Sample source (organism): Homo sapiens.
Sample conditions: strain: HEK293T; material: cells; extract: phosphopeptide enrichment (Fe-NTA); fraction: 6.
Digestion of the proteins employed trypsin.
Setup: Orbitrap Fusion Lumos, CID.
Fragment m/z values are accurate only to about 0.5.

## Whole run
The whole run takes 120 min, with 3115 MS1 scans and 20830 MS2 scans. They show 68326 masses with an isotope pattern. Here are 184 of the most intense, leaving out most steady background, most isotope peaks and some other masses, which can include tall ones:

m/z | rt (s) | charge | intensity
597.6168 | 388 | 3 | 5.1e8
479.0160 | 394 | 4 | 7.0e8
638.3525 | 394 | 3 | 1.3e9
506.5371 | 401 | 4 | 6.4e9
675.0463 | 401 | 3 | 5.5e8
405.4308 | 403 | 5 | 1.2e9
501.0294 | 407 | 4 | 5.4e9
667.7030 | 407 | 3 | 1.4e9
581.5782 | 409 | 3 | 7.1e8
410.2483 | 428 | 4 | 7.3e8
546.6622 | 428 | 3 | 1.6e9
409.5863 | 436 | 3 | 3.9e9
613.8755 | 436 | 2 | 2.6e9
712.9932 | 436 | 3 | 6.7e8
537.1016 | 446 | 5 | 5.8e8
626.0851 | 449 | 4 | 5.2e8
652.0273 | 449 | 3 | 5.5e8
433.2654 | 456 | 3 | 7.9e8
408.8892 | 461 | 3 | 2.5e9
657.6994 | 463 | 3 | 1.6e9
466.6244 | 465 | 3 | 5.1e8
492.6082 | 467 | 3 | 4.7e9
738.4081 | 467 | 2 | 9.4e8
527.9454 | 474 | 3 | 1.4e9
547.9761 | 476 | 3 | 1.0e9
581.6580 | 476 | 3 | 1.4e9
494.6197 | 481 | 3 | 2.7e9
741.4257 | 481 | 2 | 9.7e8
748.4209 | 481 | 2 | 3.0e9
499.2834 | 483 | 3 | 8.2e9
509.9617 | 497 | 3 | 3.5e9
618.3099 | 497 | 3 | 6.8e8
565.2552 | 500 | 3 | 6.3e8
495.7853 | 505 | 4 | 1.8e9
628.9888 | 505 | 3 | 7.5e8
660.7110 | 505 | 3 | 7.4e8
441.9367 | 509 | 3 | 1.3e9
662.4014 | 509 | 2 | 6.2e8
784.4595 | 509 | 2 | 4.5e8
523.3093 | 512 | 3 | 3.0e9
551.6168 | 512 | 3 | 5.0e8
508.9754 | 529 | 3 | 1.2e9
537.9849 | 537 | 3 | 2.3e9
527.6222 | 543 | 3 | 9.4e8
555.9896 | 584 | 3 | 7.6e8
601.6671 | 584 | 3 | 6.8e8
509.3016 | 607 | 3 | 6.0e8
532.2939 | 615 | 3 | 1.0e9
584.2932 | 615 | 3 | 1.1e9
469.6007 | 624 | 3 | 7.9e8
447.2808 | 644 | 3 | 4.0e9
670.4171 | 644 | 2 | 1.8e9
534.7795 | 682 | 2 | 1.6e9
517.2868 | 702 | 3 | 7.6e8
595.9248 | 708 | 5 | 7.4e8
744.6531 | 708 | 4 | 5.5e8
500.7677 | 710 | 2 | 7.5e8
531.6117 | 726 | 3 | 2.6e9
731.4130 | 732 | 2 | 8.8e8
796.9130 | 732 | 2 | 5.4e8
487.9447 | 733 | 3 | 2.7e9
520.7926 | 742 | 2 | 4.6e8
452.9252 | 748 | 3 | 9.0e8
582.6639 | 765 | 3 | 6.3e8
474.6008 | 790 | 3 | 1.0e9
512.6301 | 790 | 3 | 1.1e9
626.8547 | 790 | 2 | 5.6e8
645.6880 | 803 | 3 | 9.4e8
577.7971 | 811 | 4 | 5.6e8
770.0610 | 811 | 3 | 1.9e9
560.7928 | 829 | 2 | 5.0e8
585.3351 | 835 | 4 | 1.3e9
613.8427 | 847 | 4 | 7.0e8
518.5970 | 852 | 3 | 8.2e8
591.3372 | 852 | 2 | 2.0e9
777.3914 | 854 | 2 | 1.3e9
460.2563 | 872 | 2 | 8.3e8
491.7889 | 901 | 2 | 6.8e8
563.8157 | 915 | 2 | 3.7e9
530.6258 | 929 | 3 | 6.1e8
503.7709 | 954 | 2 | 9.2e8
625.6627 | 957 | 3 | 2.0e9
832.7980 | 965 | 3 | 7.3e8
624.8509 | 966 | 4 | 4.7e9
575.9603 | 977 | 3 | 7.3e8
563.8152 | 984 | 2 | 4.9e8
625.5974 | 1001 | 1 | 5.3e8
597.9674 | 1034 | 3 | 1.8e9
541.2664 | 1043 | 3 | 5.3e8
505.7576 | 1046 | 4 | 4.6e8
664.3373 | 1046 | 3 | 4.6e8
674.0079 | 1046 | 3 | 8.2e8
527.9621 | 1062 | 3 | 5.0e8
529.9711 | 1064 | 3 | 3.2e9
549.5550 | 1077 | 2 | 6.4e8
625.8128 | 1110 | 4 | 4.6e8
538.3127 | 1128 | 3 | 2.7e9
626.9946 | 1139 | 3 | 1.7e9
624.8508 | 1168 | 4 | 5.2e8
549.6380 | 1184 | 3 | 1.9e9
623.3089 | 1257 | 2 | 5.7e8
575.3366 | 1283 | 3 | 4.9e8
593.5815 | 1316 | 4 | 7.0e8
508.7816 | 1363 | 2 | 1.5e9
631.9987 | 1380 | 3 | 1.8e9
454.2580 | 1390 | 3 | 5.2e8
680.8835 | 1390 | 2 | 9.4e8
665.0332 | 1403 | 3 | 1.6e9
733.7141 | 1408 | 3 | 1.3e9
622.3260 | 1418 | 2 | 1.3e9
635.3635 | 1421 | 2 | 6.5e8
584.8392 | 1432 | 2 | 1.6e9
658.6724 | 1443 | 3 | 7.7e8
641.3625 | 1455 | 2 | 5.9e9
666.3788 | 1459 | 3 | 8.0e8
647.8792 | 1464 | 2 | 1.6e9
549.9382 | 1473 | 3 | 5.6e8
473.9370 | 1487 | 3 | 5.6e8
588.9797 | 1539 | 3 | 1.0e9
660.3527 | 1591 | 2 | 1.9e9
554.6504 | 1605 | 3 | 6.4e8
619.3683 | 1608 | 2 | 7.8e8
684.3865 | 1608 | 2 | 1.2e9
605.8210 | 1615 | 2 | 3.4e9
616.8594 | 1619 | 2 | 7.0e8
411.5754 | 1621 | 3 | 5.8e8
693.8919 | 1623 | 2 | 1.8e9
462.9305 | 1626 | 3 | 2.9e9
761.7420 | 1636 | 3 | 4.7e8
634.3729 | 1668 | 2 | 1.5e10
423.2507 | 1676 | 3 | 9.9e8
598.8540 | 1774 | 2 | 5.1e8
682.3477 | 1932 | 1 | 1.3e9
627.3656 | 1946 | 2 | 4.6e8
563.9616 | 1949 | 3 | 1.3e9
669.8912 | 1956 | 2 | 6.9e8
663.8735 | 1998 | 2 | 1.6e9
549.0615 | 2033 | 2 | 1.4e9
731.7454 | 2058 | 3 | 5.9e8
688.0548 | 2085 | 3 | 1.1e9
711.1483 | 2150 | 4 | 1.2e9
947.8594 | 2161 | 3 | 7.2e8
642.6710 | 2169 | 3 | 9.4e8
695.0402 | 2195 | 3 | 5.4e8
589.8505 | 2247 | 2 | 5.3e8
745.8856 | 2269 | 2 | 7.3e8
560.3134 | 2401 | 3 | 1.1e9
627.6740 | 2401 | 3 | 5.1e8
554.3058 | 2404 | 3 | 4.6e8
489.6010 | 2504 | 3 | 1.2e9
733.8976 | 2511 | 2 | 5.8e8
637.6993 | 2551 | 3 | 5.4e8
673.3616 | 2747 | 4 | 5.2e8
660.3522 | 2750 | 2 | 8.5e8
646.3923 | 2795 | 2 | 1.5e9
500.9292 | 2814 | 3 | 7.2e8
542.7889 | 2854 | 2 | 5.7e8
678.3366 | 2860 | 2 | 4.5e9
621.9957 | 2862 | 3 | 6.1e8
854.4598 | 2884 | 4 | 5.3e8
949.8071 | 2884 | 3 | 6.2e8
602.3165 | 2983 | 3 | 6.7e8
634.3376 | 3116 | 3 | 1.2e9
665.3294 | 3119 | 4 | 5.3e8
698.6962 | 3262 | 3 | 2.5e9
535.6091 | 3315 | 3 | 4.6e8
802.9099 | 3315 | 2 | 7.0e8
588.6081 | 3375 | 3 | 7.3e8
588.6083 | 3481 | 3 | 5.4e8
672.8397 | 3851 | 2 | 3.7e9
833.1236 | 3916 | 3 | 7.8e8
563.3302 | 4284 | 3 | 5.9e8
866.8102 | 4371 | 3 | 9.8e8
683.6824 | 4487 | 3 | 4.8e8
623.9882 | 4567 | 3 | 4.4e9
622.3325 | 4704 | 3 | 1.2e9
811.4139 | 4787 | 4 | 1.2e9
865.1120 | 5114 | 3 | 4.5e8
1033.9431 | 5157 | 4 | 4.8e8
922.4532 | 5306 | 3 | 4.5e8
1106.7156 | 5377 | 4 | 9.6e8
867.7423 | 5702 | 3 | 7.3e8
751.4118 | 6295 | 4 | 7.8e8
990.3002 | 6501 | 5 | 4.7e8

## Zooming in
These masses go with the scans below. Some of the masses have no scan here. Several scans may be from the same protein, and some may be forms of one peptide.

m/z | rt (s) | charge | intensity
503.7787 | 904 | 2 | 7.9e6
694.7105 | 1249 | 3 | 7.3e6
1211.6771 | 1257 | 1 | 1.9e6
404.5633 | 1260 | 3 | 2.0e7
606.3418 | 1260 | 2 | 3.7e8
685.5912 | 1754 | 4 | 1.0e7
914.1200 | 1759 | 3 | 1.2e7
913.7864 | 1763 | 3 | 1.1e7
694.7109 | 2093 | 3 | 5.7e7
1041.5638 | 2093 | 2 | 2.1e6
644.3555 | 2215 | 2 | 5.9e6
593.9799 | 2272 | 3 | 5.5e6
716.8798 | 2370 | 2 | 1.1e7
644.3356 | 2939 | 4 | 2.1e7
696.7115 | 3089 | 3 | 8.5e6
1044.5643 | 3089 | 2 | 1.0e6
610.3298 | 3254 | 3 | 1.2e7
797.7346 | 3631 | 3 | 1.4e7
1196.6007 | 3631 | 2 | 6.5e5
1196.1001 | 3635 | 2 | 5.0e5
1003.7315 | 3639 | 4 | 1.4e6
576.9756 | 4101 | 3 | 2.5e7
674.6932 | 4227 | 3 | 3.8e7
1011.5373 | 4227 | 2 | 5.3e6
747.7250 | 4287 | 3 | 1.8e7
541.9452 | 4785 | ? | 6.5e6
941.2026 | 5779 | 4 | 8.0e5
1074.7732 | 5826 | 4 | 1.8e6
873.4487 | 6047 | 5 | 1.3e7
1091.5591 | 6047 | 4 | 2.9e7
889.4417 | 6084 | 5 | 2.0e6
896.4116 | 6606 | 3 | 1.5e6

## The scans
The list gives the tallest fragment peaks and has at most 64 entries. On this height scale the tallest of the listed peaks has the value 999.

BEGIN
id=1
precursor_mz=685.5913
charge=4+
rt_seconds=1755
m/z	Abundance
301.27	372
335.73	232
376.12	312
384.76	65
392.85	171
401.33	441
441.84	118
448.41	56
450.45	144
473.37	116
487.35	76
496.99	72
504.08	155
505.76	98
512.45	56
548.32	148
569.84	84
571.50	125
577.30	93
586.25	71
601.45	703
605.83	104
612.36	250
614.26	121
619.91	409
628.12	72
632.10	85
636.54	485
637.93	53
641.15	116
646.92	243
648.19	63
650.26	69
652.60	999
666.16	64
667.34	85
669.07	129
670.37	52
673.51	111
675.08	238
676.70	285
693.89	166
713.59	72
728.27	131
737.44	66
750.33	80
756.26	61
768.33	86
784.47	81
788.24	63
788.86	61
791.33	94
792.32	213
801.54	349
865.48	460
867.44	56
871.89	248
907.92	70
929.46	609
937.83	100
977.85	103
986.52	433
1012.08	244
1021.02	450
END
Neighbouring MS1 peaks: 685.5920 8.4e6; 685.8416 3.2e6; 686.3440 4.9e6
Shortlist: {"[+229.1629]-MK[+229.1629]T[+79.9663]PVQYSQQQNS[+79.9663]PQK[+229.1629]": "99%"}
From: Proliferation marker protein Ki-67 (MKI67, P46013)
Ion assignments:
y(3)^2: 301.27
y(4)-H3PO4^2: 335.73
y(1): 376.12
y(4)^2: 384.76
y(5)-H3PO4^2: 392.85
b(3)-H3PO4^2: 401.33
y(5)^2: 441.84
y(2): 504.08
y(6)^2: 505.76
b(5)^2: 548.32
y(7)^2: 569.84
y(3): 601.45
b(6)^2: 612.36
y(9)-H3PO4^2: 628.12
y(4)-H3PO4: 670.37
b(7)^2: 693.89
b(8)-H2O^2: 728.27
b(8)^2: 737.44
y(4): 768.33
y(5)-H3PO4: 784.47
b(9)-H2O^2: 792.32
b(9)^2: 801.54
b(10)^2: 865.48
b(11)^2: 929.46
b(12)^2: 986.52
b(13)-H3PO4^2: 1021.02

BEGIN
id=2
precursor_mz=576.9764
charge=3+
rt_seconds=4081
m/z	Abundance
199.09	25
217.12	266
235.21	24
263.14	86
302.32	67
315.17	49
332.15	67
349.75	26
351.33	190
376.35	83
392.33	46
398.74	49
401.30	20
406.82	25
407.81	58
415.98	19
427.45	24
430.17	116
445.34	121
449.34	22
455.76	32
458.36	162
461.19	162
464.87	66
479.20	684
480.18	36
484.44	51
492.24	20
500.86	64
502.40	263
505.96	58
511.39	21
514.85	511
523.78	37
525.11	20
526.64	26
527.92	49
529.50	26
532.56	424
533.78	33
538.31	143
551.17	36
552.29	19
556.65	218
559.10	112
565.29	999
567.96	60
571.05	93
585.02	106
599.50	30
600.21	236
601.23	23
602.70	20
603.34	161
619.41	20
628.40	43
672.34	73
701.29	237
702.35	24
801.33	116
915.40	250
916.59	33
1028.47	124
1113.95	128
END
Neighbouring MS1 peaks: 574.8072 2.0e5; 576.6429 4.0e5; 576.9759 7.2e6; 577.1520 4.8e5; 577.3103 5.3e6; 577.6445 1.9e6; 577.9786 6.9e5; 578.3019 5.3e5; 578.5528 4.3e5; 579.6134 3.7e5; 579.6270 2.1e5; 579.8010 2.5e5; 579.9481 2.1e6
Shortlist: {"[+229.1629]-LDLTENLTGS[+79.9663]K[+229.1629]": "99%"}
From: Proliferation marker protein Ki-67 (MKI67, P46013)
Ion assignments:
y(4)-H3PO4^2: 302.32
a(1): 315.17
y(4)^2: 351.33
y(1): 376.35
b(5)-H2O^2: 392.33
y(5)^2: 407.81
a(2): 430.17
y(2)-H3PO4: 445.34
b(6)-H2O^2: 449.34
b(6)^2: 458.36
y(6)^2: 464.87
b(7)^2: 514.85
y(2)-H2O: 525.11
b(8)^2: 565.29
b(9)-H2O^2: 585.02
y(3): 600.21
y(3) iso1: 601.23
y(4)-H3PO4: 603.34
b(10)-H3PO4^2: 628.40
b(4): 672.34
y(4): 701.29
y(4) iso1: 702.35
b(5): 801.33
b(6): 915.40
b(6) iso1: 916.59
b(7): 1028.47

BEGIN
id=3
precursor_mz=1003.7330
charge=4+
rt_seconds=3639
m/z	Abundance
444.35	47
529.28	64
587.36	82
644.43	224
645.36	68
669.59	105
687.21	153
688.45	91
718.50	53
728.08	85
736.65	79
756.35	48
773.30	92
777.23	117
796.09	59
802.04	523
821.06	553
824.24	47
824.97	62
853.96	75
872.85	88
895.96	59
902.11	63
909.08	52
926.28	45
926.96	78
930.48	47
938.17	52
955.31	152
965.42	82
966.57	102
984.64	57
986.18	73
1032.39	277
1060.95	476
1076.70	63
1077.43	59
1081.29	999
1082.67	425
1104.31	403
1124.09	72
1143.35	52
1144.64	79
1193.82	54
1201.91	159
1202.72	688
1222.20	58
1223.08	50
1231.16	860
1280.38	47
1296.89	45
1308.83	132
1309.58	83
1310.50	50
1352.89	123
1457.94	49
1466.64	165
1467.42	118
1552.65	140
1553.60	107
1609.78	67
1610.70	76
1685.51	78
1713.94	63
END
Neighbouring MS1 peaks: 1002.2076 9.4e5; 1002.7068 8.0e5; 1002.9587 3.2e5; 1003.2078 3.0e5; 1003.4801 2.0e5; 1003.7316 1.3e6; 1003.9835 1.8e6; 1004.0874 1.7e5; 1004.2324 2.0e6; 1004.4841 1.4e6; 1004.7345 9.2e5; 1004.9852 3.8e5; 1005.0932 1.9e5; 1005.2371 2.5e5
Shortlist: unassigned

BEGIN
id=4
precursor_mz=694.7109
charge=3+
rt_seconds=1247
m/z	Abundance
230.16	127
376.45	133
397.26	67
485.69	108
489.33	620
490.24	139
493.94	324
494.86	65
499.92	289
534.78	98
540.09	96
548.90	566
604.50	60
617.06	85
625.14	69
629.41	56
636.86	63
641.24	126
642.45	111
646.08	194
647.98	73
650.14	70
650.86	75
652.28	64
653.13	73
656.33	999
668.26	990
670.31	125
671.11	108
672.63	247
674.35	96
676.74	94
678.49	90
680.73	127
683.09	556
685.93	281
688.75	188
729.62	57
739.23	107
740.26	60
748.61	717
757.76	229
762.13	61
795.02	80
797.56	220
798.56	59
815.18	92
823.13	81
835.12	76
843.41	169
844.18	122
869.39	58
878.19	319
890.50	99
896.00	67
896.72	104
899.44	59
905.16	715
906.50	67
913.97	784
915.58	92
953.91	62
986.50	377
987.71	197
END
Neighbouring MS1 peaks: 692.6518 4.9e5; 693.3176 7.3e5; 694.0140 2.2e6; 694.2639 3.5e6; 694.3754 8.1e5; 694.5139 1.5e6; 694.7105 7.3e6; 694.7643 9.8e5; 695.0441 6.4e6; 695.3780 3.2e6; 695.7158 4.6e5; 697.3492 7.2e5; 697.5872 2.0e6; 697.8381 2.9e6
Shortlist: {"[+229.1629]-S[+79.9663]GNGNK[+229.1629]PPSTDLK[+229.1629]": "99%"}
From: Ras-related protein Rab-13 (RAB13, P51153)
Ion assignments:
y(1): 376.45
b(1): 397.26
y(2): 489.33
y(2) iso1: 490.24
y(7)^2: 493.94
b(6)-H3PO4^2 or y(10)-H2O^3: 499.92
b(6)^2: 548.90
y(3): 604.50
b(4): 625.14
b(8)-H2O^2: 636.86
b(5)-H3PO4: 641.24
b(8)^2: 646.08
y(8)^2: 672.63
p-H2O^3: 688.75
y(9)^2: 729.62
b(5): 739.23
b(5) iso1: 740.26
b(11)-H3PO4^2: 748.61
y(10)^2: 757.76
b(11)^2: 797.56
y(11)^2: 815.18
y(12)^2: 843.41
y(7): 986.50

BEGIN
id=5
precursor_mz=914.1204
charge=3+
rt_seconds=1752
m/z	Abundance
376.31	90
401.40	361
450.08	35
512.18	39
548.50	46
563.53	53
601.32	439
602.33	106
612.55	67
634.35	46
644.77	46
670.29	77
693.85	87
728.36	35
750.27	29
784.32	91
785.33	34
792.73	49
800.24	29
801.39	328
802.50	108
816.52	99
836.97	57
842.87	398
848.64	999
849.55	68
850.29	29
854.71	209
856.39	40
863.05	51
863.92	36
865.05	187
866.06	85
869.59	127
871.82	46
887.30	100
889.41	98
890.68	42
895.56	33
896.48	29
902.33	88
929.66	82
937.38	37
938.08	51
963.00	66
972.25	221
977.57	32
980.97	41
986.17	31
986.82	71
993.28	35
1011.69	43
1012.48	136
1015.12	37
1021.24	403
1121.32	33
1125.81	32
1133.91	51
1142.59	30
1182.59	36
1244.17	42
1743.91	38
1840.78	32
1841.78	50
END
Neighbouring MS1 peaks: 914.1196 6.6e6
Shortlist: {"[+229.1629]-MK[+229.1629]T[+79.9663]PVQYSQQQNS[+79.9663]PQK[+229.1629] via the M+1 peak": "50%", "[+229.1629]-MK[+229.1629]T[+79.9663]PVQYSQQQN[+0.9840]S[+79.9663]PQK[+229.1629]": "40%", "[+229.1629]-MK[+229.1629]T[+79.9663]PVQYSQQQ[+0.9840]NS[+79.9663]PQK[+229.1629]": "5%"}
From: Proliferation marker protein Ki-67 (MKI67, P46013)
Ion assignments, assuming the first:
y(1): 376.31
b(3)-H3PO4^2: 401.40
b(5)^2: 548.50
b(6)-H3PO4^2: 563.53
y(3): 601.32
y(3) iso1: 602.33
b(6)^2: 612.55
b(7)-H3PO4^2: 644.77
y(4)-H3PO4: 670.29
b(7)^2: 693.85
b(8)-H2O^2: 728.36
y(5)-H3PO4: 784.32
y(5)-H3PO4 iso1: 785.33
b(9)^2: 801.39
b(10)-H3PO4^2: 816.52
b(11)^2: 929.66
b(12)-H3PO4^2: 937.38
b(12)-H2O^2: 977.57
b(12)^2: 986.82
y(14)^2: 1011.69
b(13)-H3PO4^2: 1021.24
b(6)-H3PO4: 1125.81
b(15)-H3PO4^2: 1133.91
b(15)^2: 1182.59
y(12): 1743.91

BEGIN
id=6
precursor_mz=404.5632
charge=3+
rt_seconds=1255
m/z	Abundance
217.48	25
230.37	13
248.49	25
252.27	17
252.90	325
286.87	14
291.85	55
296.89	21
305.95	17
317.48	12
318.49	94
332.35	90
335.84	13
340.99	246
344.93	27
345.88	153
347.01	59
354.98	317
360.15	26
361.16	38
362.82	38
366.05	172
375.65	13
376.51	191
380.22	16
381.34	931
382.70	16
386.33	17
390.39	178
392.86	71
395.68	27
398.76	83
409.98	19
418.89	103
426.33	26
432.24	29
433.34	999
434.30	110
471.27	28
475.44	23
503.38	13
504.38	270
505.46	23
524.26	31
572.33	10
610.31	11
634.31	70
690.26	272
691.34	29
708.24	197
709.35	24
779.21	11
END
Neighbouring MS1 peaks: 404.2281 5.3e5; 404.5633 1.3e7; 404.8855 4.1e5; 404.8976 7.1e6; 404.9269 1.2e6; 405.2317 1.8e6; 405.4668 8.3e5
Shortlist: {"[+229.1629]-LT[+79.9663]PSAGK[+229.1629]": "98%"}
From: Proliferation marker protein Ki-67 (MKI67, P46013)
Ion assignments:
y(3)^2: 252.90
y(5)^2: 344.93
b(4)-H2O^2: 345.88
b(4)^2: 354.98
b(5)-H2O^2: 381.34
b(5)^2: 390.39
p-H2O^3: 398.76
b(6)^2: 418.89
b(2)-H3PO4: 426.33
y(2): 433.34
y(2) iso1: 434.30
y(3): 504.38
y(3) iso1: 505.46
b(2): 524.26
b(4): 708.24
b(4) iso1: 709.35

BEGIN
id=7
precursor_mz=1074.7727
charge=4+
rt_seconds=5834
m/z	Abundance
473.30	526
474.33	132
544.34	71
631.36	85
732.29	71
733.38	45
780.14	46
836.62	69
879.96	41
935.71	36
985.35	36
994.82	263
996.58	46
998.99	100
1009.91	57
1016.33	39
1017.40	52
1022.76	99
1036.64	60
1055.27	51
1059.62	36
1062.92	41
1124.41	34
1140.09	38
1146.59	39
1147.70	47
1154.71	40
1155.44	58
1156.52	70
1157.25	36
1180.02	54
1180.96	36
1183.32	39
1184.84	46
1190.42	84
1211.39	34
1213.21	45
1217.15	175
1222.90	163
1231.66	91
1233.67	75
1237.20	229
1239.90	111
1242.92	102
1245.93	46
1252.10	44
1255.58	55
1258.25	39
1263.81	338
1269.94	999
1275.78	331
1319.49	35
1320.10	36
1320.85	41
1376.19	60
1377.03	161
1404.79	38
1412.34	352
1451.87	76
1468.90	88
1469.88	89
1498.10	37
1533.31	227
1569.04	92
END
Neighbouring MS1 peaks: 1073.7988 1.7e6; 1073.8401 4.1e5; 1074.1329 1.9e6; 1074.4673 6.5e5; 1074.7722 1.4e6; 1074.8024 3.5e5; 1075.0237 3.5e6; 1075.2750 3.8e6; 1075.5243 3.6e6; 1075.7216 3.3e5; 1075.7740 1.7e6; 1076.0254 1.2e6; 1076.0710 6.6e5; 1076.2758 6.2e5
Shortlist: {"[+229.1629]-AQPLEDLASFQELSQTPGHTEELANGAADS[+79.9663]FTSAPK[+229.1629]": "50%", "[+229.1629]-AQPLEDLASFQELSQT[+79.9663]PGHTEELANGAADSFTSAPK[+229.1629]": "20%", "[+229.1629]-AQPLEDLASFQELSQTPGHTEELANGAADSFT[+79.9663]SAPK[+229.1629]": "10%", "[+229.1629]-AQPLEDLASFQELSQTPGHT[+79.9663]EELANGAADSFTSAPK[+229.1629]": "5%"}
From: Proliferation marker protein Ki-67 (MKI67, P46013)
Ion assignments, assuming the first:
y(2): 473.30
y(2) iso1: 474.33
y(3): 544.34
y(4): 631.36
b(16)^2: 994.82
b(7): 996.58
b(19)^2: 1140.09
b(9): 1154.71
y(21)-H3PO4^2: 1156.52
b(20)^2: 1190.42
y(22)^2: 1269.94
y(24)-H3PO4^2: 1320.85
b(23)^2: 1376.19
b(25)^2: 1468.90
y(26)^2: 1498.10

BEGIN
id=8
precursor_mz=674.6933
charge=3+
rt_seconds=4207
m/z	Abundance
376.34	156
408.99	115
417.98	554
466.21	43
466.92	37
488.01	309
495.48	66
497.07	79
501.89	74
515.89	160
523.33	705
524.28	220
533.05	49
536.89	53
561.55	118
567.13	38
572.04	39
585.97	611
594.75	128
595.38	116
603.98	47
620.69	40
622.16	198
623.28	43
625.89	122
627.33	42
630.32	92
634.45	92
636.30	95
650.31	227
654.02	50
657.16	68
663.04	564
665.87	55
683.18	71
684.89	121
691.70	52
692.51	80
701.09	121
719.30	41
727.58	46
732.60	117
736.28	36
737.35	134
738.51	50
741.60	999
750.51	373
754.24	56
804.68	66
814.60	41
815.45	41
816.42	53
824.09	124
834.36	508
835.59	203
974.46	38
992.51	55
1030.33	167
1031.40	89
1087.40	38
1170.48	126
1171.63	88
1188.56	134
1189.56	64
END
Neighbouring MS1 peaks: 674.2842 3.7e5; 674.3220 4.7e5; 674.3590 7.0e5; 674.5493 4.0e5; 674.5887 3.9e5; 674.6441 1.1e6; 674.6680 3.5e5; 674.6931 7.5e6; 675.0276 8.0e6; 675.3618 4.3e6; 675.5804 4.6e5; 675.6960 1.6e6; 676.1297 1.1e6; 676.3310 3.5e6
Shortlist: {"[+229.1629]-S[+79.9663]PQPDPVGTPTIFK[+229.1629]": "98%"}
From: Proliferation marker protein Ki-67 (MKI67, P46013)
Ion assignments:
y(1): 376.34
y(5)^2 or b(5)^2: 417.98
b(7)-H3PO4^2: 466.92
b(7)^2: 515.89
y(2): 523.33
b(9)-H2O^2 or y(9)-H2O^2: 585.97
y(9)^2 or b(9)^2: 594.75
b(3): 622.16
b(3) iso1: 623.28
b(10)-H2O^2: 634.45
y(3): 636.30
b(11)-H2O^2: 684.89
b(5)-H3PO4: 736.28
y(4): 737.35
y(4) iso1: 738.51
b(12)-H2O^2: 741.60
b(12)^2: 750.51
b(13)^2: 824.09
y(5): 834.36
y(7): 992.51
b(7): 1030.33
b(7) iso1: 1031.40
b(8): 1087.40
b(9)-H2O or y(9)-H2O: 1170.48
y(9) or b(9): 1188.56

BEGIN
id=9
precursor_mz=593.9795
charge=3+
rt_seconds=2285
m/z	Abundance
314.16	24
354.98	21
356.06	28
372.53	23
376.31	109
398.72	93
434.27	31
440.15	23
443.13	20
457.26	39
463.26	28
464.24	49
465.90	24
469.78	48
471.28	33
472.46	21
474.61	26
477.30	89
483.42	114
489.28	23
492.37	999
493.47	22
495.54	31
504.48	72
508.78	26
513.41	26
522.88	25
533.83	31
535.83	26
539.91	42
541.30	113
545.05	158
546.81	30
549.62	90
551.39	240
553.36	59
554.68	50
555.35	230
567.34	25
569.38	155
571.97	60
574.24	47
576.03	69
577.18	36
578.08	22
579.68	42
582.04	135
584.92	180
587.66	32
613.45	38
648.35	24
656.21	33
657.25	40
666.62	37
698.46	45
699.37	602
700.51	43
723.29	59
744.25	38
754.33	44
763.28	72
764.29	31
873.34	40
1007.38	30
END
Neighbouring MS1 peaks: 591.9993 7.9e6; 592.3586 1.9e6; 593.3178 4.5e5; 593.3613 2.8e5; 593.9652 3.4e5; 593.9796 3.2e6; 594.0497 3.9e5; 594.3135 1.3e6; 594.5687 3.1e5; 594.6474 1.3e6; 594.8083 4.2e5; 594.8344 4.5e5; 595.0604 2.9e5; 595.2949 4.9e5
Shortlist: {"[+229.1629]-QILDPAASVTGS[+79.9663]RR": "55%", "[+229.1629]-QILDPAAS[+79.9663]VTGSRR": "30%", "[+229.1629]-QILDPAASVT[+79.9663]GSRR": "10%"}
From: Proliferation marker protein Ki-67 (MKI67, P46013)
Ion assignments, assuming the first:
b(5)^2: 398.72
b(2): 471.28
y(10)-H3PO4^2 or y(9)^2: 492.37
y(10)^2: 541.30
y(4): 555.35
y(5): 656.21
b(4): 699.37
b(4) iso1: 700.51
b(13)-H3PO4^2: 754.33

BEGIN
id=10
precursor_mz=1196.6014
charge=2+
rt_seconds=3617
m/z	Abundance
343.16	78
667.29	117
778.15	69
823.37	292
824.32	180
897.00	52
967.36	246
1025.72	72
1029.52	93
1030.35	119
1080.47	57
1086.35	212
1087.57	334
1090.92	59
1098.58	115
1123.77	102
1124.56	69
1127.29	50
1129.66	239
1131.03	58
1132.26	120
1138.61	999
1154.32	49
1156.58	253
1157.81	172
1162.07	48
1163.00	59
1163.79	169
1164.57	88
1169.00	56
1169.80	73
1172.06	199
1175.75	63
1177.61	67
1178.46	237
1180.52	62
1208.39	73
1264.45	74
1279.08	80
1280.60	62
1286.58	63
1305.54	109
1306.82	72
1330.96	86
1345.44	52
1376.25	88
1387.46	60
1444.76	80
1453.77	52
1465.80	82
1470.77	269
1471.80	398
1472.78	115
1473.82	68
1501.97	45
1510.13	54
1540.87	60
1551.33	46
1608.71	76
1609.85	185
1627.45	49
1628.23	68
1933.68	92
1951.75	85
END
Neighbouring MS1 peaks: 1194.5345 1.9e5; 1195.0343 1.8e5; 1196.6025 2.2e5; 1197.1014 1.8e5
Shortlist: {"[+229.1629]-LPNLSS[+79.9663]PSAEGPPGPPSGPAPR via the M+1 peak": "65%", "[+229.1629]-LPNLS[+79.9663]SPSAEGPPGPPSGPAPR via the M+1 peak": "25%"}
From: Target of Myb1 membrane trafficking protein (TOM1, O60784)
Ion assignments, assuming the first:
b(4): 667.29
y(8): 778.15
b(6)-H3PO4: 823.37
b(6)-H3PO4 iso1: 824.32
y(20)-H2O^2: 967.36
y(11): 1029.52
y(12): 1086.35
b(8)-H2O: 1087.57
b(11)-H3PO4: 1264.45
y(14): 1286.58
b(10): 1305.54
b(11)-NH3: 1345.44
y(16)-NH3: 1453.77
y(16): 1470.77
b(18)-H2O or y(20)-H2O: 1933.68
y(20) or b(18): 1951.75

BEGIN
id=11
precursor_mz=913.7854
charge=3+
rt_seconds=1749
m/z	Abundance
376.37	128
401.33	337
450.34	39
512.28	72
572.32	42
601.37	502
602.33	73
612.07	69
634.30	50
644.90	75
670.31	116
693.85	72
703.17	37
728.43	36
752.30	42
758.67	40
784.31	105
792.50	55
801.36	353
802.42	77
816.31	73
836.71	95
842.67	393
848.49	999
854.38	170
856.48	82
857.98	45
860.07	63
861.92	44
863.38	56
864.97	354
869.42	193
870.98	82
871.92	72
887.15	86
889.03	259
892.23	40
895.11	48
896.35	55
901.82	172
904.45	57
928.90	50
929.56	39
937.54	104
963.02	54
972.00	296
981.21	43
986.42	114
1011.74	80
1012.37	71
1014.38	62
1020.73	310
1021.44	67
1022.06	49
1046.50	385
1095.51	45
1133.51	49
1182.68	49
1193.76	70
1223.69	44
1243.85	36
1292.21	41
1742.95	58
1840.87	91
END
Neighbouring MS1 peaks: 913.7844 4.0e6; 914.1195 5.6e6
The same neutral mass as scan 1, at another charge and at about the same time. Shared peaks include scan 1's b(7)^2, b(9)^2, b(11)^2, b(12)^2, y(1) and y(3).
Shortlist: {"[+229.1629]-MK[+229.1629]T[+79.9663]PVQYSQQQNS[+79.9663]PQK[+229.1629]": "99%"}
From: Proliferation marker protein Ki-67 (MKI67, P46013)
Ion assignments:
y(1): 376.37
b(3)-H3PO4^2: 401.33
y(3): 601.37
y(3) iso1: 602.33
b(7)-H3PO4^2: 644.90
y(4)-H3PO4: 670.31
b(7)^2: 693.85
b(8)-H2O^2: 728.43
b(9)-H3PO4^2: 752.30
y(5)-H3PO4: 784.31
b(9)-H2O^2: 792.50
b(9)^2: 801.36
b(10)-H3PO4^2: 816.31
b(10)-H2O^2: 856.48
y(12)-H2O^2: 863.38
b(10)^2: 864.97
b(11)^2: 929.56
b(12)-H3PO4^2: 937.54
b(12)^2: 986.42
y(14)^2: 1011.74
b(13)-H3PO4^2: 1020.73
b(5): 1095.51
b(15)-H3PO4^2: 1133.51
b(15)^2: 1182.68
b(6): 1223.69
y(13)-H3PO4: 1742.95
y(13): 1840.87

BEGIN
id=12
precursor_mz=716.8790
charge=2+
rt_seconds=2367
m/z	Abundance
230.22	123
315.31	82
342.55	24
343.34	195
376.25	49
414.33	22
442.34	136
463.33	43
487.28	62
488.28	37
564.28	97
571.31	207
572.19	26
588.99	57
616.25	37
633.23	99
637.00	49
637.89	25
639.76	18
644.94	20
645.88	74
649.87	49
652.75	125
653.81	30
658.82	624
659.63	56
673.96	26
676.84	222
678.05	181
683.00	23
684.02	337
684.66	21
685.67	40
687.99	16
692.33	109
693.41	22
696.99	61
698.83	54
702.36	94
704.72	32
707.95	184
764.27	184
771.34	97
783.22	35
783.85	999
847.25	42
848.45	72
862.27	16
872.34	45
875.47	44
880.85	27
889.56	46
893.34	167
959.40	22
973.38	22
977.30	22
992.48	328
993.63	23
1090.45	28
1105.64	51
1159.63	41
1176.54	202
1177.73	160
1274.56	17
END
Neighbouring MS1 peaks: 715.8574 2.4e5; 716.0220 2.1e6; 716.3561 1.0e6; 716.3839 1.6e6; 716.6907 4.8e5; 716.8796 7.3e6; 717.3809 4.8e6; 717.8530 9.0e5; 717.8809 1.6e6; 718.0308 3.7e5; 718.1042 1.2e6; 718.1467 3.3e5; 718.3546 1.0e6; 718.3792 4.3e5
Shortlist: {"[+229.1629]-IVEMS[+79.9663]TSK[+229.1629]": "95%"}
From: Eukaryotic translation initiation factor 5A-1 (EIF5A, P63241) (or a close relative)
Ion assignments:
a(1): 315.31
b(1): 343.34
y(1): 376.25
a(2): 414.33
b(2): 442.34
y(2): 463.33
y(3): 564.28
b(3): 571.31
b(3) iso1: 572.19
y(4)-H3PO4: 633.23
b(4): 702.36
p-H2O^2: 707.95
y(5)-H3PO4: 764.27
b(5)-H3PO4: 771.34
y(5): 862.27
b(6)-H3PO4: 872.34
y(6)-H3PO4: 893.34
b(7)-H3PO4: 959.40
y(6)-H2O: 973.38
y(7)-H3PO4: 992.48
y(7)-H3PO4 iso1: 993.63
y(7): 1090.45

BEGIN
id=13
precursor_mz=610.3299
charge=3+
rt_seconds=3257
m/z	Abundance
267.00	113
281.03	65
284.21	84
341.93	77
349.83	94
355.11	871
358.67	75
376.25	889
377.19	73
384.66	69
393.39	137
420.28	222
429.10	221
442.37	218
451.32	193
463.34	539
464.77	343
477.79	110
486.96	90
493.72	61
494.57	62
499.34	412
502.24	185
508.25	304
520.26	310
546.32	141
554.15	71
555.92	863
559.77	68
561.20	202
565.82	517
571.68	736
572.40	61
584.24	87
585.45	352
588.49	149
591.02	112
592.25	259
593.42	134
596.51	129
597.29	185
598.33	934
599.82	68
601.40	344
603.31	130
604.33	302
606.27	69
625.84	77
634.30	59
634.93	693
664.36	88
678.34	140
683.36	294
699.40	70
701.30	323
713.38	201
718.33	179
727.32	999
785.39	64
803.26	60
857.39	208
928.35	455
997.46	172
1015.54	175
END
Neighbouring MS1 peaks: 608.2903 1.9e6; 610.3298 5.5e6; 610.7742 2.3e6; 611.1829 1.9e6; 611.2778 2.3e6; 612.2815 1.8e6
Shortlist: {"[+229.1629]-QILDSAASLT[+79.9663]GSK[+229.1629]": "95%"}
From: Proliferation marker protein Ki-67 (MKI67, P46013)
Ion assignments:
y(5)-H3PO4^2: 358.67
y(1): 376.25
y(1) iso1: 377.19
b(6)-H2O^2: 420.28
b(6)^2: 429.10
y(6)-H2O^2: 442.37
y(6)^2: 451.32
y(2): 463.34
b(7)^2: 464.77
y(7)-H2O^2: 477.79
y(7)^2: 486.96
b(8)-H2O^2: 499.34
y(3)-H2O: 502.24
b(8)^2: 508.25
y(3): 520.26
b(9)-H2O^2: 555.92
y(9)^2: 565.82
b(3): 584.24
y(4)-H3PO4: 603.31
p-H2O^3: 604.33
b(10)-H3PO4^2: 606.27
b(11)-H3PO4^2: 634.93
b(12)-H3PO4^2: 678.34
b(4): 699.40
y(4): 701.30
b(12)-H2O^2: 718.33
b(12)^2: 727.32
b(6): 857.39
b(7): 928.35
b(8)-H2O: 997.46
b(8): 1015.54

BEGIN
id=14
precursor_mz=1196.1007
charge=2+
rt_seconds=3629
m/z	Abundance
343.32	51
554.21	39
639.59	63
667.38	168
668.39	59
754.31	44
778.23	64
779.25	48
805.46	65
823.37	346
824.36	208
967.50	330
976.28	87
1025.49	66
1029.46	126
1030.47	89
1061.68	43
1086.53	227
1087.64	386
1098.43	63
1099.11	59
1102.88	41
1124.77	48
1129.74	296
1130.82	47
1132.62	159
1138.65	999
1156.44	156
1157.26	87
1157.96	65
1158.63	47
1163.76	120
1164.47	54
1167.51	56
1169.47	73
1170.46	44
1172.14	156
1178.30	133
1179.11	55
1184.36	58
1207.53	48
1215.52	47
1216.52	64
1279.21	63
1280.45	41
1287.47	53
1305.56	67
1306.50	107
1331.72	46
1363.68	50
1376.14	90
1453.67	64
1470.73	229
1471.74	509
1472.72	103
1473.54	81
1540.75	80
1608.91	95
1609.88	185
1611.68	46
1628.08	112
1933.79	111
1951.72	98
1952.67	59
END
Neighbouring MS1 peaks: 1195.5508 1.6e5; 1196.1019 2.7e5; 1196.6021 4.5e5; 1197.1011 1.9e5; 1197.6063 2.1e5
Shortlist: {"[+229.1629]-LPNLSS[+79.9663]PSAEGPPGPPSGPAPR": "85%", "[+229.1629]-LPNLS[+79.9663]SPSAEGPPGPPSGPAPR": "15%"}
From: Target of Myb1 membrane trafficking protein (TOM1, O60784)
Ion assignments, assuming the first:
b(3): 554.21
b(4): 667.38
b(4) iso1: 668.39
b(5): 754.31
y(8): 778.23
b(6)-H3PO4: 823.37
b(6)-H3PO4 iso1: 824.36
y(20)-H2O^2: 967.50
y(20)^2 or y(21)-H3PO4^2: 976.28
y(11): 1029.46
y(11) iso1: 1030.47
y(12): 1086.53
b(8)-H2O: 1087.64
b(9)-H2O: 1158.63
b(10)-H3PO4: 1207.53
y(13): 1215.52
b(10)-H2O: 1287.47
b(10): 1305.56
y(16)-NH3: 1453.67
y(16): 1470.73
y(20)-H2O or b(18)-H2O: 1933.79
y(20): 1951.72
y(20) iso1: 1952.67

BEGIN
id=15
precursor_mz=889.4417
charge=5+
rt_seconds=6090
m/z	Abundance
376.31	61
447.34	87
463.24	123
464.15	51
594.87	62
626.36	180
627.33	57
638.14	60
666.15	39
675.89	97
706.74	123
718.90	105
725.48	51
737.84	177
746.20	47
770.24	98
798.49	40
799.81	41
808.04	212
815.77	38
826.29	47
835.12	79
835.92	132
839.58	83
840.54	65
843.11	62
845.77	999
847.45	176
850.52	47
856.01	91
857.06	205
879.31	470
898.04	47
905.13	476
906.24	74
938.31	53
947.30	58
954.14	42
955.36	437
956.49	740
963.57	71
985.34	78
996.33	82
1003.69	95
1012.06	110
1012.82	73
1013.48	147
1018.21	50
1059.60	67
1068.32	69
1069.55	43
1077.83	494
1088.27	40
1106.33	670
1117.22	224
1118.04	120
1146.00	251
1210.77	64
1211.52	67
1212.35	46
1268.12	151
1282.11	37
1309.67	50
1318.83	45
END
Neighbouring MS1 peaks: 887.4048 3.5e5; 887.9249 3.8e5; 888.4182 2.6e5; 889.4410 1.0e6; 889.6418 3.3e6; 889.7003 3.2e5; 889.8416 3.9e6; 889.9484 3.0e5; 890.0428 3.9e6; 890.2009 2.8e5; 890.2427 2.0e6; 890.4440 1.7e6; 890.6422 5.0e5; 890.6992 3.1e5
Shortlist: {"[+229.1629]-K[+229.1629]LDDQS[+79.9663]EDEALELEGPLITPGSGSIYSS[+79.9663]PGLYSK[+229.1629]": "75%", "[+229.1629]-K[+229.1629]LDDQS[+79.9663]EDEALELEGPLITPGSGSIYS[+79.9663]SPGLYSK[+229.1629]": "10%"}
From: Fermitin family homolog 2 (FERMT2, Q96AC1)
Ion assignments, assuming the first:
y(1): 376.31
y(6)^2: 447.34
y(2): 463.24
y(2) iso1: 464.15
y(3): 626.36
y(3) iso1: 627.33
b(3)-NH3: 798.49
b(11)-H3PO4^2: 843.11
y(15)-H3PO4^2: 856.01
y(15)^2: 905.13
y(16)^2: 955.36
b(12)^2: 956.49
y(17)^2: 1012.06
b(13)^2: 1013.48
b(14)^2: 1077.83
b(15)^2: 1106.33
y(19)^2: 1117.22
b(18)^2: 1268.12
y(23)-H3PO4^2: 1282.11

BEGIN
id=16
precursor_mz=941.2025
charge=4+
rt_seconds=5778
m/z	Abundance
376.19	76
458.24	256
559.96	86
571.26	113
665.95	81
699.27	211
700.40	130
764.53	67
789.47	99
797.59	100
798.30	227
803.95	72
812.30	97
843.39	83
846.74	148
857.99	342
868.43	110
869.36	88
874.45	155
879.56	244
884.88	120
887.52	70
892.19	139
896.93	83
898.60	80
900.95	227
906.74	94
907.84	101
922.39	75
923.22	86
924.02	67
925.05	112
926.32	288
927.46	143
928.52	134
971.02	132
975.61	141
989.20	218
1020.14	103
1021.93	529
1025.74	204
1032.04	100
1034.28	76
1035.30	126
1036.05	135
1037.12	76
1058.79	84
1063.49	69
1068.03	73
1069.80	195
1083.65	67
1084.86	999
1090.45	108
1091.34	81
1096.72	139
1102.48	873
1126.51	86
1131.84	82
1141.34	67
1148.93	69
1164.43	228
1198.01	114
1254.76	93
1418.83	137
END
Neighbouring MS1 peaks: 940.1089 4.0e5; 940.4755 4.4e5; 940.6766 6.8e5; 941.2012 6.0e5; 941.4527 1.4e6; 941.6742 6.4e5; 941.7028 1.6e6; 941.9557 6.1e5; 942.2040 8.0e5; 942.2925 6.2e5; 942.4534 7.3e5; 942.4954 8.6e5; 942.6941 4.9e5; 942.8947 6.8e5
Shortlist: {"[+229.1629]-K[+229.1629]SEEWPDWS[+79.9663]EPEEPENQTVNIQIWPR": "95%"}
From: Protein-associating with the carboxyl-terminal domain of ezrin (SCYL3, Q8IZE3)
Ion assignments:
y(3): 458.24
b(5)^2: 559.96
y(4): 571.26
b(7)^2: 665.95
y(5): 699.27
y(13)^2: 798.30
y(6): 812.30
b(10)-H3PO4^2: 857.99
b(11)-H3PO4^2 or b(10)^2: 906.74
y(7): 926.32
y(7) iso1: 927.46
b(12)-H3PO4^2: 971.02
y(16)^2: 975.61
b(12)^2: 1020.14
y(8): 1025.74
b(13)^2: 1084.86
y(9): 1126.51
b(15)-H3PO4^2: 1148.93
b(15)^2: 1198.01
y(10) or b(16)^2: 1254.76
b(19)^2: 1418.83

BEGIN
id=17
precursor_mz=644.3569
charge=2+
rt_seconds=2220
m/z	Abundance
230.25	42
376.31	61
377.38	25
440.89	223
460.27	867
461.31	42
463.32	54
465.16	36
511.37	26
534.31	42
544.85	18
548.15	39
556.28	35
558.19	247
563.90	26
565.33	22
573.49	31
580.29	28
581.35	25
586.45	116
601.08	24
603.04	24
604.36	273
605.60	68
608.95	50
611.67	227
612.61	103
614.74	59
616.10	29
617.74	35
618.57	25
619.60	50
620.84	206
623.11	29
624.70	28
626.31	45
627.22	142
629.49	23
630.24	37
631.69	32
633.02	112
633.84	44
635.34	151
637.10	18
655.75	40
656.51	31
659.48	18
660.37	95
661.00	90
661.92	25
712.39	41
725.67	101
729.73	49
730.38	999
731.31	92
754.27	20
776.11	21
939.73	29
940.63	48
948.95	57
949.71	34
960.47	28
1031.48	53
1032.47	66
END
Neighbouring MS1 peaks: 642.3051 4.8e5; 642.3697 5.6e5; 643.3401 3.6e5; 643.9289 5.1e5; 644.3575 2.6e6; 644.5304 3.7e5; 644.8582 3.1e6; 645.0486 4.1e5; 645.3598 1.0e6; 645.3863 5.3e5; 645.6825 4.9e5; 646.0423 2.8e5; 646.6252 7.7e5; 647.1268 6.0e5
Shortlist: {"[+229.1629]-FT[+79.9663]PVASK[+229.1629]": "99%"}
From: Zyxin (ZYX, Q15942)
Ion assignments:
y(1): 376.31
b(2)-H3PO4: 460.27
b(2)-H3PO4 iso1: 461.31
y(2): 463.32
y(3): 534.31
b(2): 558.19
a(3): 627.22
p-H2O^2: 635.34
b(3)-H2O: 637.10
y(5)-H2O: 712.39
y(5): 730.38
y(5) iso1: 731.31
b(4): 754.27

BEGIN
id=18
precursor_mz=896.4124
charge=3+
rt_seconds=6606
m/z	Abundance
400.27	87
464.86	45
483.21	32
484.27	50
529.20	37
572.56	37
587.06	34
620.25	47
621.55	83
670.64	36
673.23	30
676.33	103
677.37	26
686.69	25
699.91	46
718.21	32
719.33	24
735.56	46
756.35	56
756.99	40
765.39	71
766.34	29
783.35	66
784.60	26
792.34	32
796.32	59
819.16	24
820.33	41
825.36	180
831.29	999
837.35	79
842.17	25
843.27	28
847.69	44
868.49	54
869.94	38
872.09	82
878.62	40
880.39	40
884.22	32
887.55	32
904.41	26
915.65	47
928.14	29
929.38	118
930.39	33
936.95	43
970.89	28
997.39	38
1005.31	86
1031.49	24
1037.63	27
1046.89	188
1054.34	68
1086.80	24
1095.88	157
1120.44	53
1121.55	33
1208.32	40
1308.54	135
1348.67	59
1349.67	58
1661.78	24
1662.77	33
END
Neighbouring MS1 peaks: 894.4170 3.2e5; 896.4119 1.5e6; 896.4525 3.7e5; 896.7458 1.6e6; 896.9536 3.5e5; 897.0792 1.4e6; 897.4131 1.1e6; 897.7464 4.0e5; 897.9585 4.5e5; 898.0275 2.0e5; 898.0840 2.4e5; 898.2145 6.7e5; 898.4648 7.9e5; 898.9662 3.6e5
Shortlist: {"[+229.1629]-GLEFPMTDLDMLS[+79.9663]PIHT[+79.9663]PQR": "99%"}
From: Target of Myb1 membrane trafficking protein (TOM1, O60784)
Ion assignments:
y(3) or b(2): 400.27
y(7)^2: 464.86
y(4)-H3PO4: 483.21
b(3): 529.20
y(5)-H3PO4: 620.25
y(10)-H3PO4^2: 621.55
b(4): 676.33
b(4) iso1: 677.37
y(5): 718.21
y(12)-H3PO4^2: 735.56
y(12)^2: 784.60
y(6): 831.29
y(14)-H3PO4^2: 843.27
b(6): 904.41
b(14)^2: 929.38
b(7) or b(16)-H3PO4^2: 1005.31
b(17)-H3PO4^2 or y(18)-H3PO4^2: 1095.88
b(8): 1120.44
b(8) iso1: 1121.55
b(10): 1348.67
b(10) iso1: 1349.67
b(13)-H3PO4: 1661.78

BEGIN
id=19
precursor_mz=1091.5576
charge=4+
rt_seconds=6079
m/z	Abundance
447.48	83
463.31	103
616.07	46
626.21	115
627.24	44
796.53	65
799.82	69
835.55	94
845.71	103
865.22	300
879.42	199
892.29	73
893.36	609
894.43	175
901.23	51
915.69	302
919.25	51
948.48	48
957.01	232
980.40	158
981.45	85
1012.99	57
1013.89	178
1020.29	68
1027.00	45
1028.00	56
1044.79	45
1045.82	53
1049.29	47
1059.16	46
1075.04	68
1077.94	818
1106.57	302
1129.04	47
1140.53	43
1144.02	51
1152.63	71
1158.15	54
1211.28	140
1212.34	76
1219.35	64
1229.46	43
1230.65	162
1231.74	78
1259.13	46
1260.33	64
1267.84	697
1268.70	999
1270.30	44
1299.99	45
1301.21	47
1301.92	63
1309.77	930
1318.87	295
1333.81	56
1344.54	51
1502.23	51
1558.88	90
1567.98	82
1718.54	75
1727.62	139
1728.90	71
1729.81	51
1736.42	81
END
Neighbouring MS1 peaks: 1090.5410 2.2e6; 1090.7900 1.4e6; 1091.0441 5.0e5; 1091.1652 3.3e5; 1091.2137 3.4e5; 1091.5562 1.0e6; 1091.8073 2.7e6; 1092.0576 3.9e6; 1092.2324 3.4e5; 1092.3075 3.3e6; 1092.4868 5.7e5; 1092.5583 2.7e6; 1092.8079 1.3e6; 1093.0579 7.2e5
Shortlist: {"[+229.1629]-K[+229.1629]LDDQS[+79.9663]EDEALELEGPLITPGSGSIYSSPGLYSK[+229.1629]": "90%"}
From: Fermitin family homolog 2 (FERMT2, Q96AC1)
Ion assignments:
y(6)^2: 447.48
y(2): 463.31
y(3): 626.21
y(3) iso1: 627.24
b(9)^2: 799.82
b(10)^2: 835.55
y(15)^2: 865.22
y(6): 893.36
y(6) iso1: 894.43
y(16)^2: 915.69
y(7): 980.40
y(7) iso1: 981.45
b(13)^2: 1012.99
b(14)^2: 1077.94
b(17)^2: 1211.28
y(9): 1230.65
y(9) iso1: 1231.74
b(18)^2: 1267.84
y(15): 1728.90
y(15) iso1: 1729.81

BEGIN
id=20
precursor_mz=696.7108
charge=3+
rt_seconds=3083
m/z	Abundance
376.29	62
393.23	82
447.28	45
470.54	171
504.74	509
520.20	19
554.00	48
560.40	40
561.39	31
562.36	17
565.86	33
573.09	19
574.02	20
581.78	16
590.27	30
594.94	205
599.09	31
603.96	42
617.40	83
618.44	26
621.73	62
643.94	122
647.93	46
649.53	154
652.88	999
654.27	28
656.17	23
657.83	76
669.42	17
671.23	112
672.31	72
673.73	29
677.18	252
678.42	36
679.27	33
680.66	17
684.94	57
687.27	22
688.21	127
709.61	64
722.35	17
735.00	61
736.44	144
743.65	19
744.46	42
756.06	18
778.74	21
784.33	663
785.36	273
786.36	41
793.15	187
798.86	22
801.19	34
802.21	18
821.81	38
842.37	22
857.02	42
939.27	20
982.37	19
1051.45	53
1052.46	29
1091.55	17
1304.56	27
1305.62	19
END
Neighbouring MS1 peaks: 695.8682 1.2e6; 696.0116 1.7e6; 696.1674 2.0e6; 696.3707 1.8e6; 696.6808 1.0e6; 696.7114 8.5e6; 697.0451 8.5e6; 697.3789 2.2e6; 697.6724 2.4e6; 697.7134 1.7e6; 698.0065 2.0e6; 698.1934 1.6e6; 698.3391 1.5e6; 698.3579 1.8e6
Shortlist: {"[+229.1629]-GGAAGGALPTS[+79.9663]PGPALGAK[+229.1629]": "98%"}
From: Inactive phospholipase C-like protein 2 (PLCL2, Q9UPR0)
Ion assignments:
y(1): 376.29
y(6)^2: 393.23
y(2): 447.28
y(8)^2: 470.54
y(9)-H3PO4^2: 504.74
y(4): 617.40
y(4) iso1: 618.44
y(11)^2: 652.88
b(7): 671.23
b(15)-H3PO4^2: 687.27
y(5): 688.21
b(15)^2: 736.44
b(8): 784.33
b(16)^2 or y(15)-H2O^2: 793.15
y(7): 842.37
b(18)^2: 857.02
b(11)-H3PO4: 1051.45
b(11)-H3PO4 iso1: 1052.46
y(11): 1304.56
y(11) iso1: 1305.62

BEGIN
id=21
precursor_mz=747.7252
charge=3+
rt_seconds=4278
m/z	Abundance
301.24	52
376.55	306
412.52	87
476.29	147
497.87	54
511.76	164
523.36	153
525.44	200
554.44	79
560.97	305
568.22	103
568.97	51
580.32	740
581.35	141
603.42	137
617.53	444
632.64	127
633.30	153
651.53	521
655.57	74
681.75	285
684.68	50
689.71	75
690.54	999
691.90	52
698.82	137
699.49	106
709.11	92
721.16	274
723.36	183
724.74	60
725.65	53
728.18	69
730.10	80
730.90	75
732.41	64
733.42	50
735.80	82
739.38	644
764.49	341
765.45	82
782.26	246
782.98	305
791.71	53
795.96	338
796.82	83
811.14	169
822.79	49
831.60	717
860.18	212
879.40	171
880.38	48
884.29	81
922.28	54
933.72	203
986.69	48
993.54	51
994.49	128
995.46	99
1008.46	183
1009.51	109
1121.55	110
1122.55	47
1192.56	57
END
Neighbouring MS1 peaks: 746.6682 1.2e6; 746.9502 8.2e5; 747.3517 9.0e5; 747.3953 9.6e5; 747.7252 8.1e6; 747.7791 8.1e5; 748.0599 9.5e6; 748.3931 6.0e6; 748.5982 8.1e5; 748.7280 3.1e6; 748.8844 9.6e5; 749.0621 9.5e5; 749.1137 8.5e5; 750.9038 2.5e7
Shortlist: {"[+229.1629]-APRES[+79.9663]AQAIEDLAGFK[+229.1629]": "99%"}
From: Proliferation marker protein Ki-67 (MKI67, P46013)
Ion assignments:
b(1): 301.24
y(1) or b(5)-H3PO4^2: 376.55
b(6)-H3PO4^2: 412.52
b(7)-H3PO4^2: 476.29
b(8)-H3PO4^2: 511.76
y(2): 523.36
b(7)^2: 525.44
b(3): 554.44
b(8)^2: 560.97
b(9)-H3PO4^2: 568.22
y(3): 580.32
y(3) iso1: 581.35
b(9)^2: 617.53
y(4)-H2O or b(10)-H3PO4^2: 633.30
y(4): 651.53
b(10)^2: 681.75
b(11)-H3PO4^2: 690.54
b(11)^2: 739.38
y(5): 764.49
y(5) iso1: 765.45
b(12)^2: 795.96
b(14)-H3PO4^2: 811.14
b(13)^2: 831.60
b(14)^2: 860.18
y(6): 879.40
y(6) iso1: 880.38
b(15)^2: 933.72
y(7): 1008.46
y(7) iso1: 1009.51
y(8): 1121.55
y(8) iso1: 1122.55
y(9): 1192.56

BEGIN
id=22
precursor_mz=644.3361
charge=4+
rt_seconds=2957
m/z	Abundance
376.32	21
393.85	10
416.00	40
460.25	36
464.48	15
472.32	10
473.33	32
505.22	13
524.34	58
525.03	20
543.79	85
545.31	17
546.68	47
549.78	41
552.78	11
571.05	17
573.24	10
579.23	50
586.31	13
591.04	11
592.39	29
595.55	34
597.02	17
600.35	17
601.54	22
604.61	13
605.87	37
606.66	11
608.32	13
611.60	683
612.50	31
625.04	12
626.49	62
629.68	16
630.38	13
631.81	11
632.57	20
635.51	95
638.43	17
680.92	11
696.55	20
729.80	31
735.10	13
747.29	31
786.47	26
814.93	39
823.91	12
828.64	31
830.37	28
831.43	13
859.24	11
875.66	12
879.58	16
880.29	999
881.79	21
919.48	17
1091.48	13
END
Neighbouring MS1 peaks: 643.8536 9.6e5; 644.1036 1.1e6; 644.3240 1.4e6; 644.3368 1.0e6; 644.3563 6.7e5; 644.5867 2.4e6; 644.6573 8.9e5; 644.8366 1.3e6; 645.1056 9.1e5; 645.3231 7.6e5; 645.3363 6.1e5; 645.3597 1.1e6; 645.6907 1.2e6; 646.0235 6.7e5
Shortlist: {"[+229.1629]-ELFQT[+79.9663]PGTDK[+229.1629]PTTDEK[+229.1629]": "70%", "[+229.1629]-ELFQTPGT[+79.9663]DK[+229.1629]PTTDEK[+229.1629]": "15%"}
From: Proliferation marker protein Ki-67 (MKI67, P46013)
Ion assignments, assuming the first:
y(1): 376.32
y(6)^2: 460.25
b(8)-H3PO4^2 or y(11)-H2O^3: 543.79
y(11)^3: 549.78
b(8)^2: 592.39
b(5)-H3PO4: 830.37
b(5)-H3PO4 iso1: 831.43

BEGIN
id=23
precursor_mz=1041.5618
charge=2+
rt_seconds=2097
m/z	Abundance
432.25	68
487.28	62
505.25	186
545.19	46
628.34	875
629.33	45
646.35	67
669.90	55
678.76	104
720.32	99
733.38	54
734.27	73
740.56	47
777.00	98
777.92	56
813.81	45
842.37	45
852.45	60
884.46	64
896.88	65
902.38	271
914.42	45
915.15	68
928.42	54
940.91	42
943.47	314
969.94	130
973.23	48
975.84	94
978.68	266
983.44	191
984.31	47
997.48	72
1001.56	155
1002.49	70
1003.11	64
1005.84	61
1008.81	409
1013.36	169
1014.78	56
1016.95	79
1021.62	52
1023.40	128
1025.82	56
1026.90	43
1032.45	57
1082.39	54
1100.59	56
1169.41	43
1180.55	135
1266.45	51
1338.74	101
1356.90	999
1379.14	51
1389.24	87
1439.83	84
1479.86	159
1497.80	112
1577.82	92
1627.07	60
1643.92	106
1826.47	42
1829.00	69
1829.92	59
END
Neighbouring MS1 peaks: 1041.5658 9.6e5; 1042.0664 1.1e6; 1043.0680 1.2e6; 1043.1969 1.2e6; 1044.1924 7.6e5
Shortlist: {"[+229.1629]-AMLT[+79.9663]PK[+229.1629]PAGGDEK[+229.1629]": "99%"}
From: Proliferation marker protein Ki-67 (MKI67, P46013)
Ion assignments:
b(2): 432.25
y(2)-H2O: 487.28
y(2): 505.25
b(3): 545.19
b(4)-H3PO4: 628.34
b(4)-H3PO4 iso1: 629.33
y(9)^2: 678.76
y(10)-H3PO4^2: 720.32
y(5): 734.27
b(11)-H3PO4^2: 740.56
y(11)-H3PO4^2: 777.00
y(12)-H3PO4^2: 842.37
y(7)-H2O: 884.46
y(7): 902.38
p-H2O^2: 1032.45
b(6): 1180.55
y(9)-H2O: 1338.74
y(9): 1356.90
y(10)-H3PO4: 1439.83
b(11)-H3PO4: 1479.86
b(11): 1577.82

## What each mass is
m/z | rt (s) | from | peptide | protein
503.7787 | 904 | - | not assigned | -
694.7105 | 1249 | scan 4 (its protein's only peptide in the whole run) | [+229.1629]-S[+79.9663]GNGNK[+229.1629]PPSTDLK[+229.1629] | RAB13 (rests on one peptide)
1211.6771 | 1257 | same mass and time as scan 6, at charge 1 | [+229.1629]-LT[+79.9663]PSAGK[+229.1629] | MKI67
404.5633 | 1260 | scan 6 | [+229.1629]-LT[+79.9663]PSAGK[+229.1629] | MKI67
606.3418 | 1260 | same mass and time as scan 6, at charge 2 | [+229.1629]-LT[+79.9663]PSAGK[+229.1629] | MKI67
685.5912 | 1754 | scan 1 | [+229.1629]-MK[+229.1629]T[+79.9663]PVQYSQQQNS[+79.9663]PQK[+229.1629] | MKI67
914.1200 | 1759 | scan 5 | [+229.1629]-MK[+229.1629]T[+79.9663]PVQYSQQQNS[+79.9663]PQK[+229.1629] via the M+1 peak (uncertain) | MKI67
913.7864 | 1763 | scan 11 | [+229.1629]-MK[+229.1629]T[+79.9663]PVQYSQQQNS[+79.9663]PQK[+229.1629] | MKI67
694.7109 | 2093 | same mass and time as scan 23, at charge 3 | [+229.1629]-AMLT[+79.9663]PK[+229.1629]PAGGDEK[+229.1629] | MKI67
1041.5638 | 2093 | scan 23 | [+229.1629]-AMLT[+79.9663]PK[+229.1629]PAGGDEK[+229.1629] | MKI67
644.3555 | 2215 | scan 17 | [+229.1629]-FT[+79.9663]PVASK[+229.1629] | ZYX
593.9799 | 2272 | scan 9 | [+229.1629]-QILDPAASVTGS[+79.9663]RR (site uncertain) | MKI67
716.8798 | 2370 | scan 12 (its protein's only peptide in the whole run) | [+229.1629]-IVEMS[+79.9663]TSK[+229.1629] | EIF5A (or a close relative) (rests on one peptide)
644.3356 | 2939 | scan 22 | [+229.1629]-ELFQT[+79.9663]PGTDK[+229.1629]PTTDEK[+229.1629] (site uncertain) | MKI67
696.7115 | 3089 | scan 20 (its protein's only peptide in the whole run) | [+229.1629]-GGAAGGALPTS[+79.9663]PGPALGAK[+229.1629] | PLCL2 (rests on one peptide)
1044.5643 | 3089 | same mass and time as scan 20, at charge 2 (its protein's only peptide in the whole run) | [+229.1629]-GGAAGGALPTS[+79.9663]PGPALGAK[+229.1629] | PLCL2 (rests on one peptide)
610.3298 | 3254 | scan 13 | [+229.1629]-QILDSAASLT[+79.9663]GSK[+229.1629] | MKI67
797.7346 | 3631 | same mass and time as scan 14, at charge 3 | [+229.1629]-LPNLSS[+79.9663]PSAEGPPGPPSGPAPR (site uncertain) | TOM1
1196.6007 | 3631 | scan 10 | [+229.1629]-LPNLSS[+79.9663]PSAEGPPGPPSGPAPR via the M+1 peak (site uncertain) | TOM1
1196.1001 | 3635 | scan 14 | [+229.1629]-LPNLSS[+79.9663]PSAEGPPGPPSGPAPR (site uncertain) | TOM1
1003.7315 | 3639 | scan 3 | not assigned | -
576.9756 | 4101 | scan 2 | [+229.1629]-LDLTENLTGS[+79.9663]K[+229.1629] | MKI67
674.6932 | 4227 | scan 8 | [+229.1629]-S[+79.9663]PQPDPVGTPTIFK[+229.1629] | MKI67
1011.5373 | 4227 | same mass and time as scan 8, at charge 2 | [+229.1629]-S[+79.9663]PQPDPVGTPTIFK[+229.1629] | MKI67
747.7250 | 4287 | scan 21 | [+229.1629]-APRES[+79.9663]AQAIEDLAGFK[+229.1629] | MKI67
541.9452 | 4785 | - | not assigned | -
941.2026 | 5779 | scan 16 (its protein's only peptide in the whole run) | [+229.1629]-K[+229.1629]SEEWPDWS[+79.9663]EPEEPENQTVNIQIWPR | SCYL3 (rests on one peptide)
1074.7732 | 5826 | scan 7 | [+229.1629]-AQPLEDLASFQELSQTPGHTEELANGAADS[+79.9663]FTSAPK[+229.1629] (site uncertain) | MKI67
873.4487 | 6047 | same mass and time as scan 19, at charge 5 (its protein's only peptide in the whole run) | [+229.1629]-K[+229.1629]LDDQS[+79.9663]EDEALELEGPLITPGSGSIYSSPGLYSK[+229.1629] | FERMT2 (rests on one peptide)
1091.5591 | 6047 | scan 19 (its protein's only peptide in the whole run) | [+229.1629]-K[+229.1629]LDDQS[+79.9663]EDEALELEGPLITPGSGSIYSSPGLYSK[+229.1629] | FERMT2 (rests on one peptide)
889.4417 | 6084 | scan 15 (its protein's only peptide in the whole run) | [+229.1629]-K[+229.1629]LDDQS[+79.9663]EDEALELEGPLITPGSGSIYSS[+79.9663]PGLYSK[+229.1629] (site uncertain) | FERMT2 (rests on one peptide)
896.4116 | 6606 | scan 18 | [+229.1629]-GLEFPMTDLDMLS[+79.9663]PIHT[+79.9663]PQR | TOM1

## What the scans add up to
- Scans 1, 2, 5, 6, 7, 8, 9, 11, 13, 21, 22 and 23: 10 peptides of Proliferation marker protein Ki-67 (MKI67, P46013). These scans cover residues 345-360, 1166-1185, 1320-1330, 1682-1694, 2223-2236, 2321-2336, 2531-2544, 2789-2804 and 2912-2947 of its 3256 residues.
- Scans 10, 14 and 18: 2 peptides of Target of Myb1 membrane trafficking protein (TOM1, O60784). These scans cover residues 148-167 and 457-478 of its 492 residues.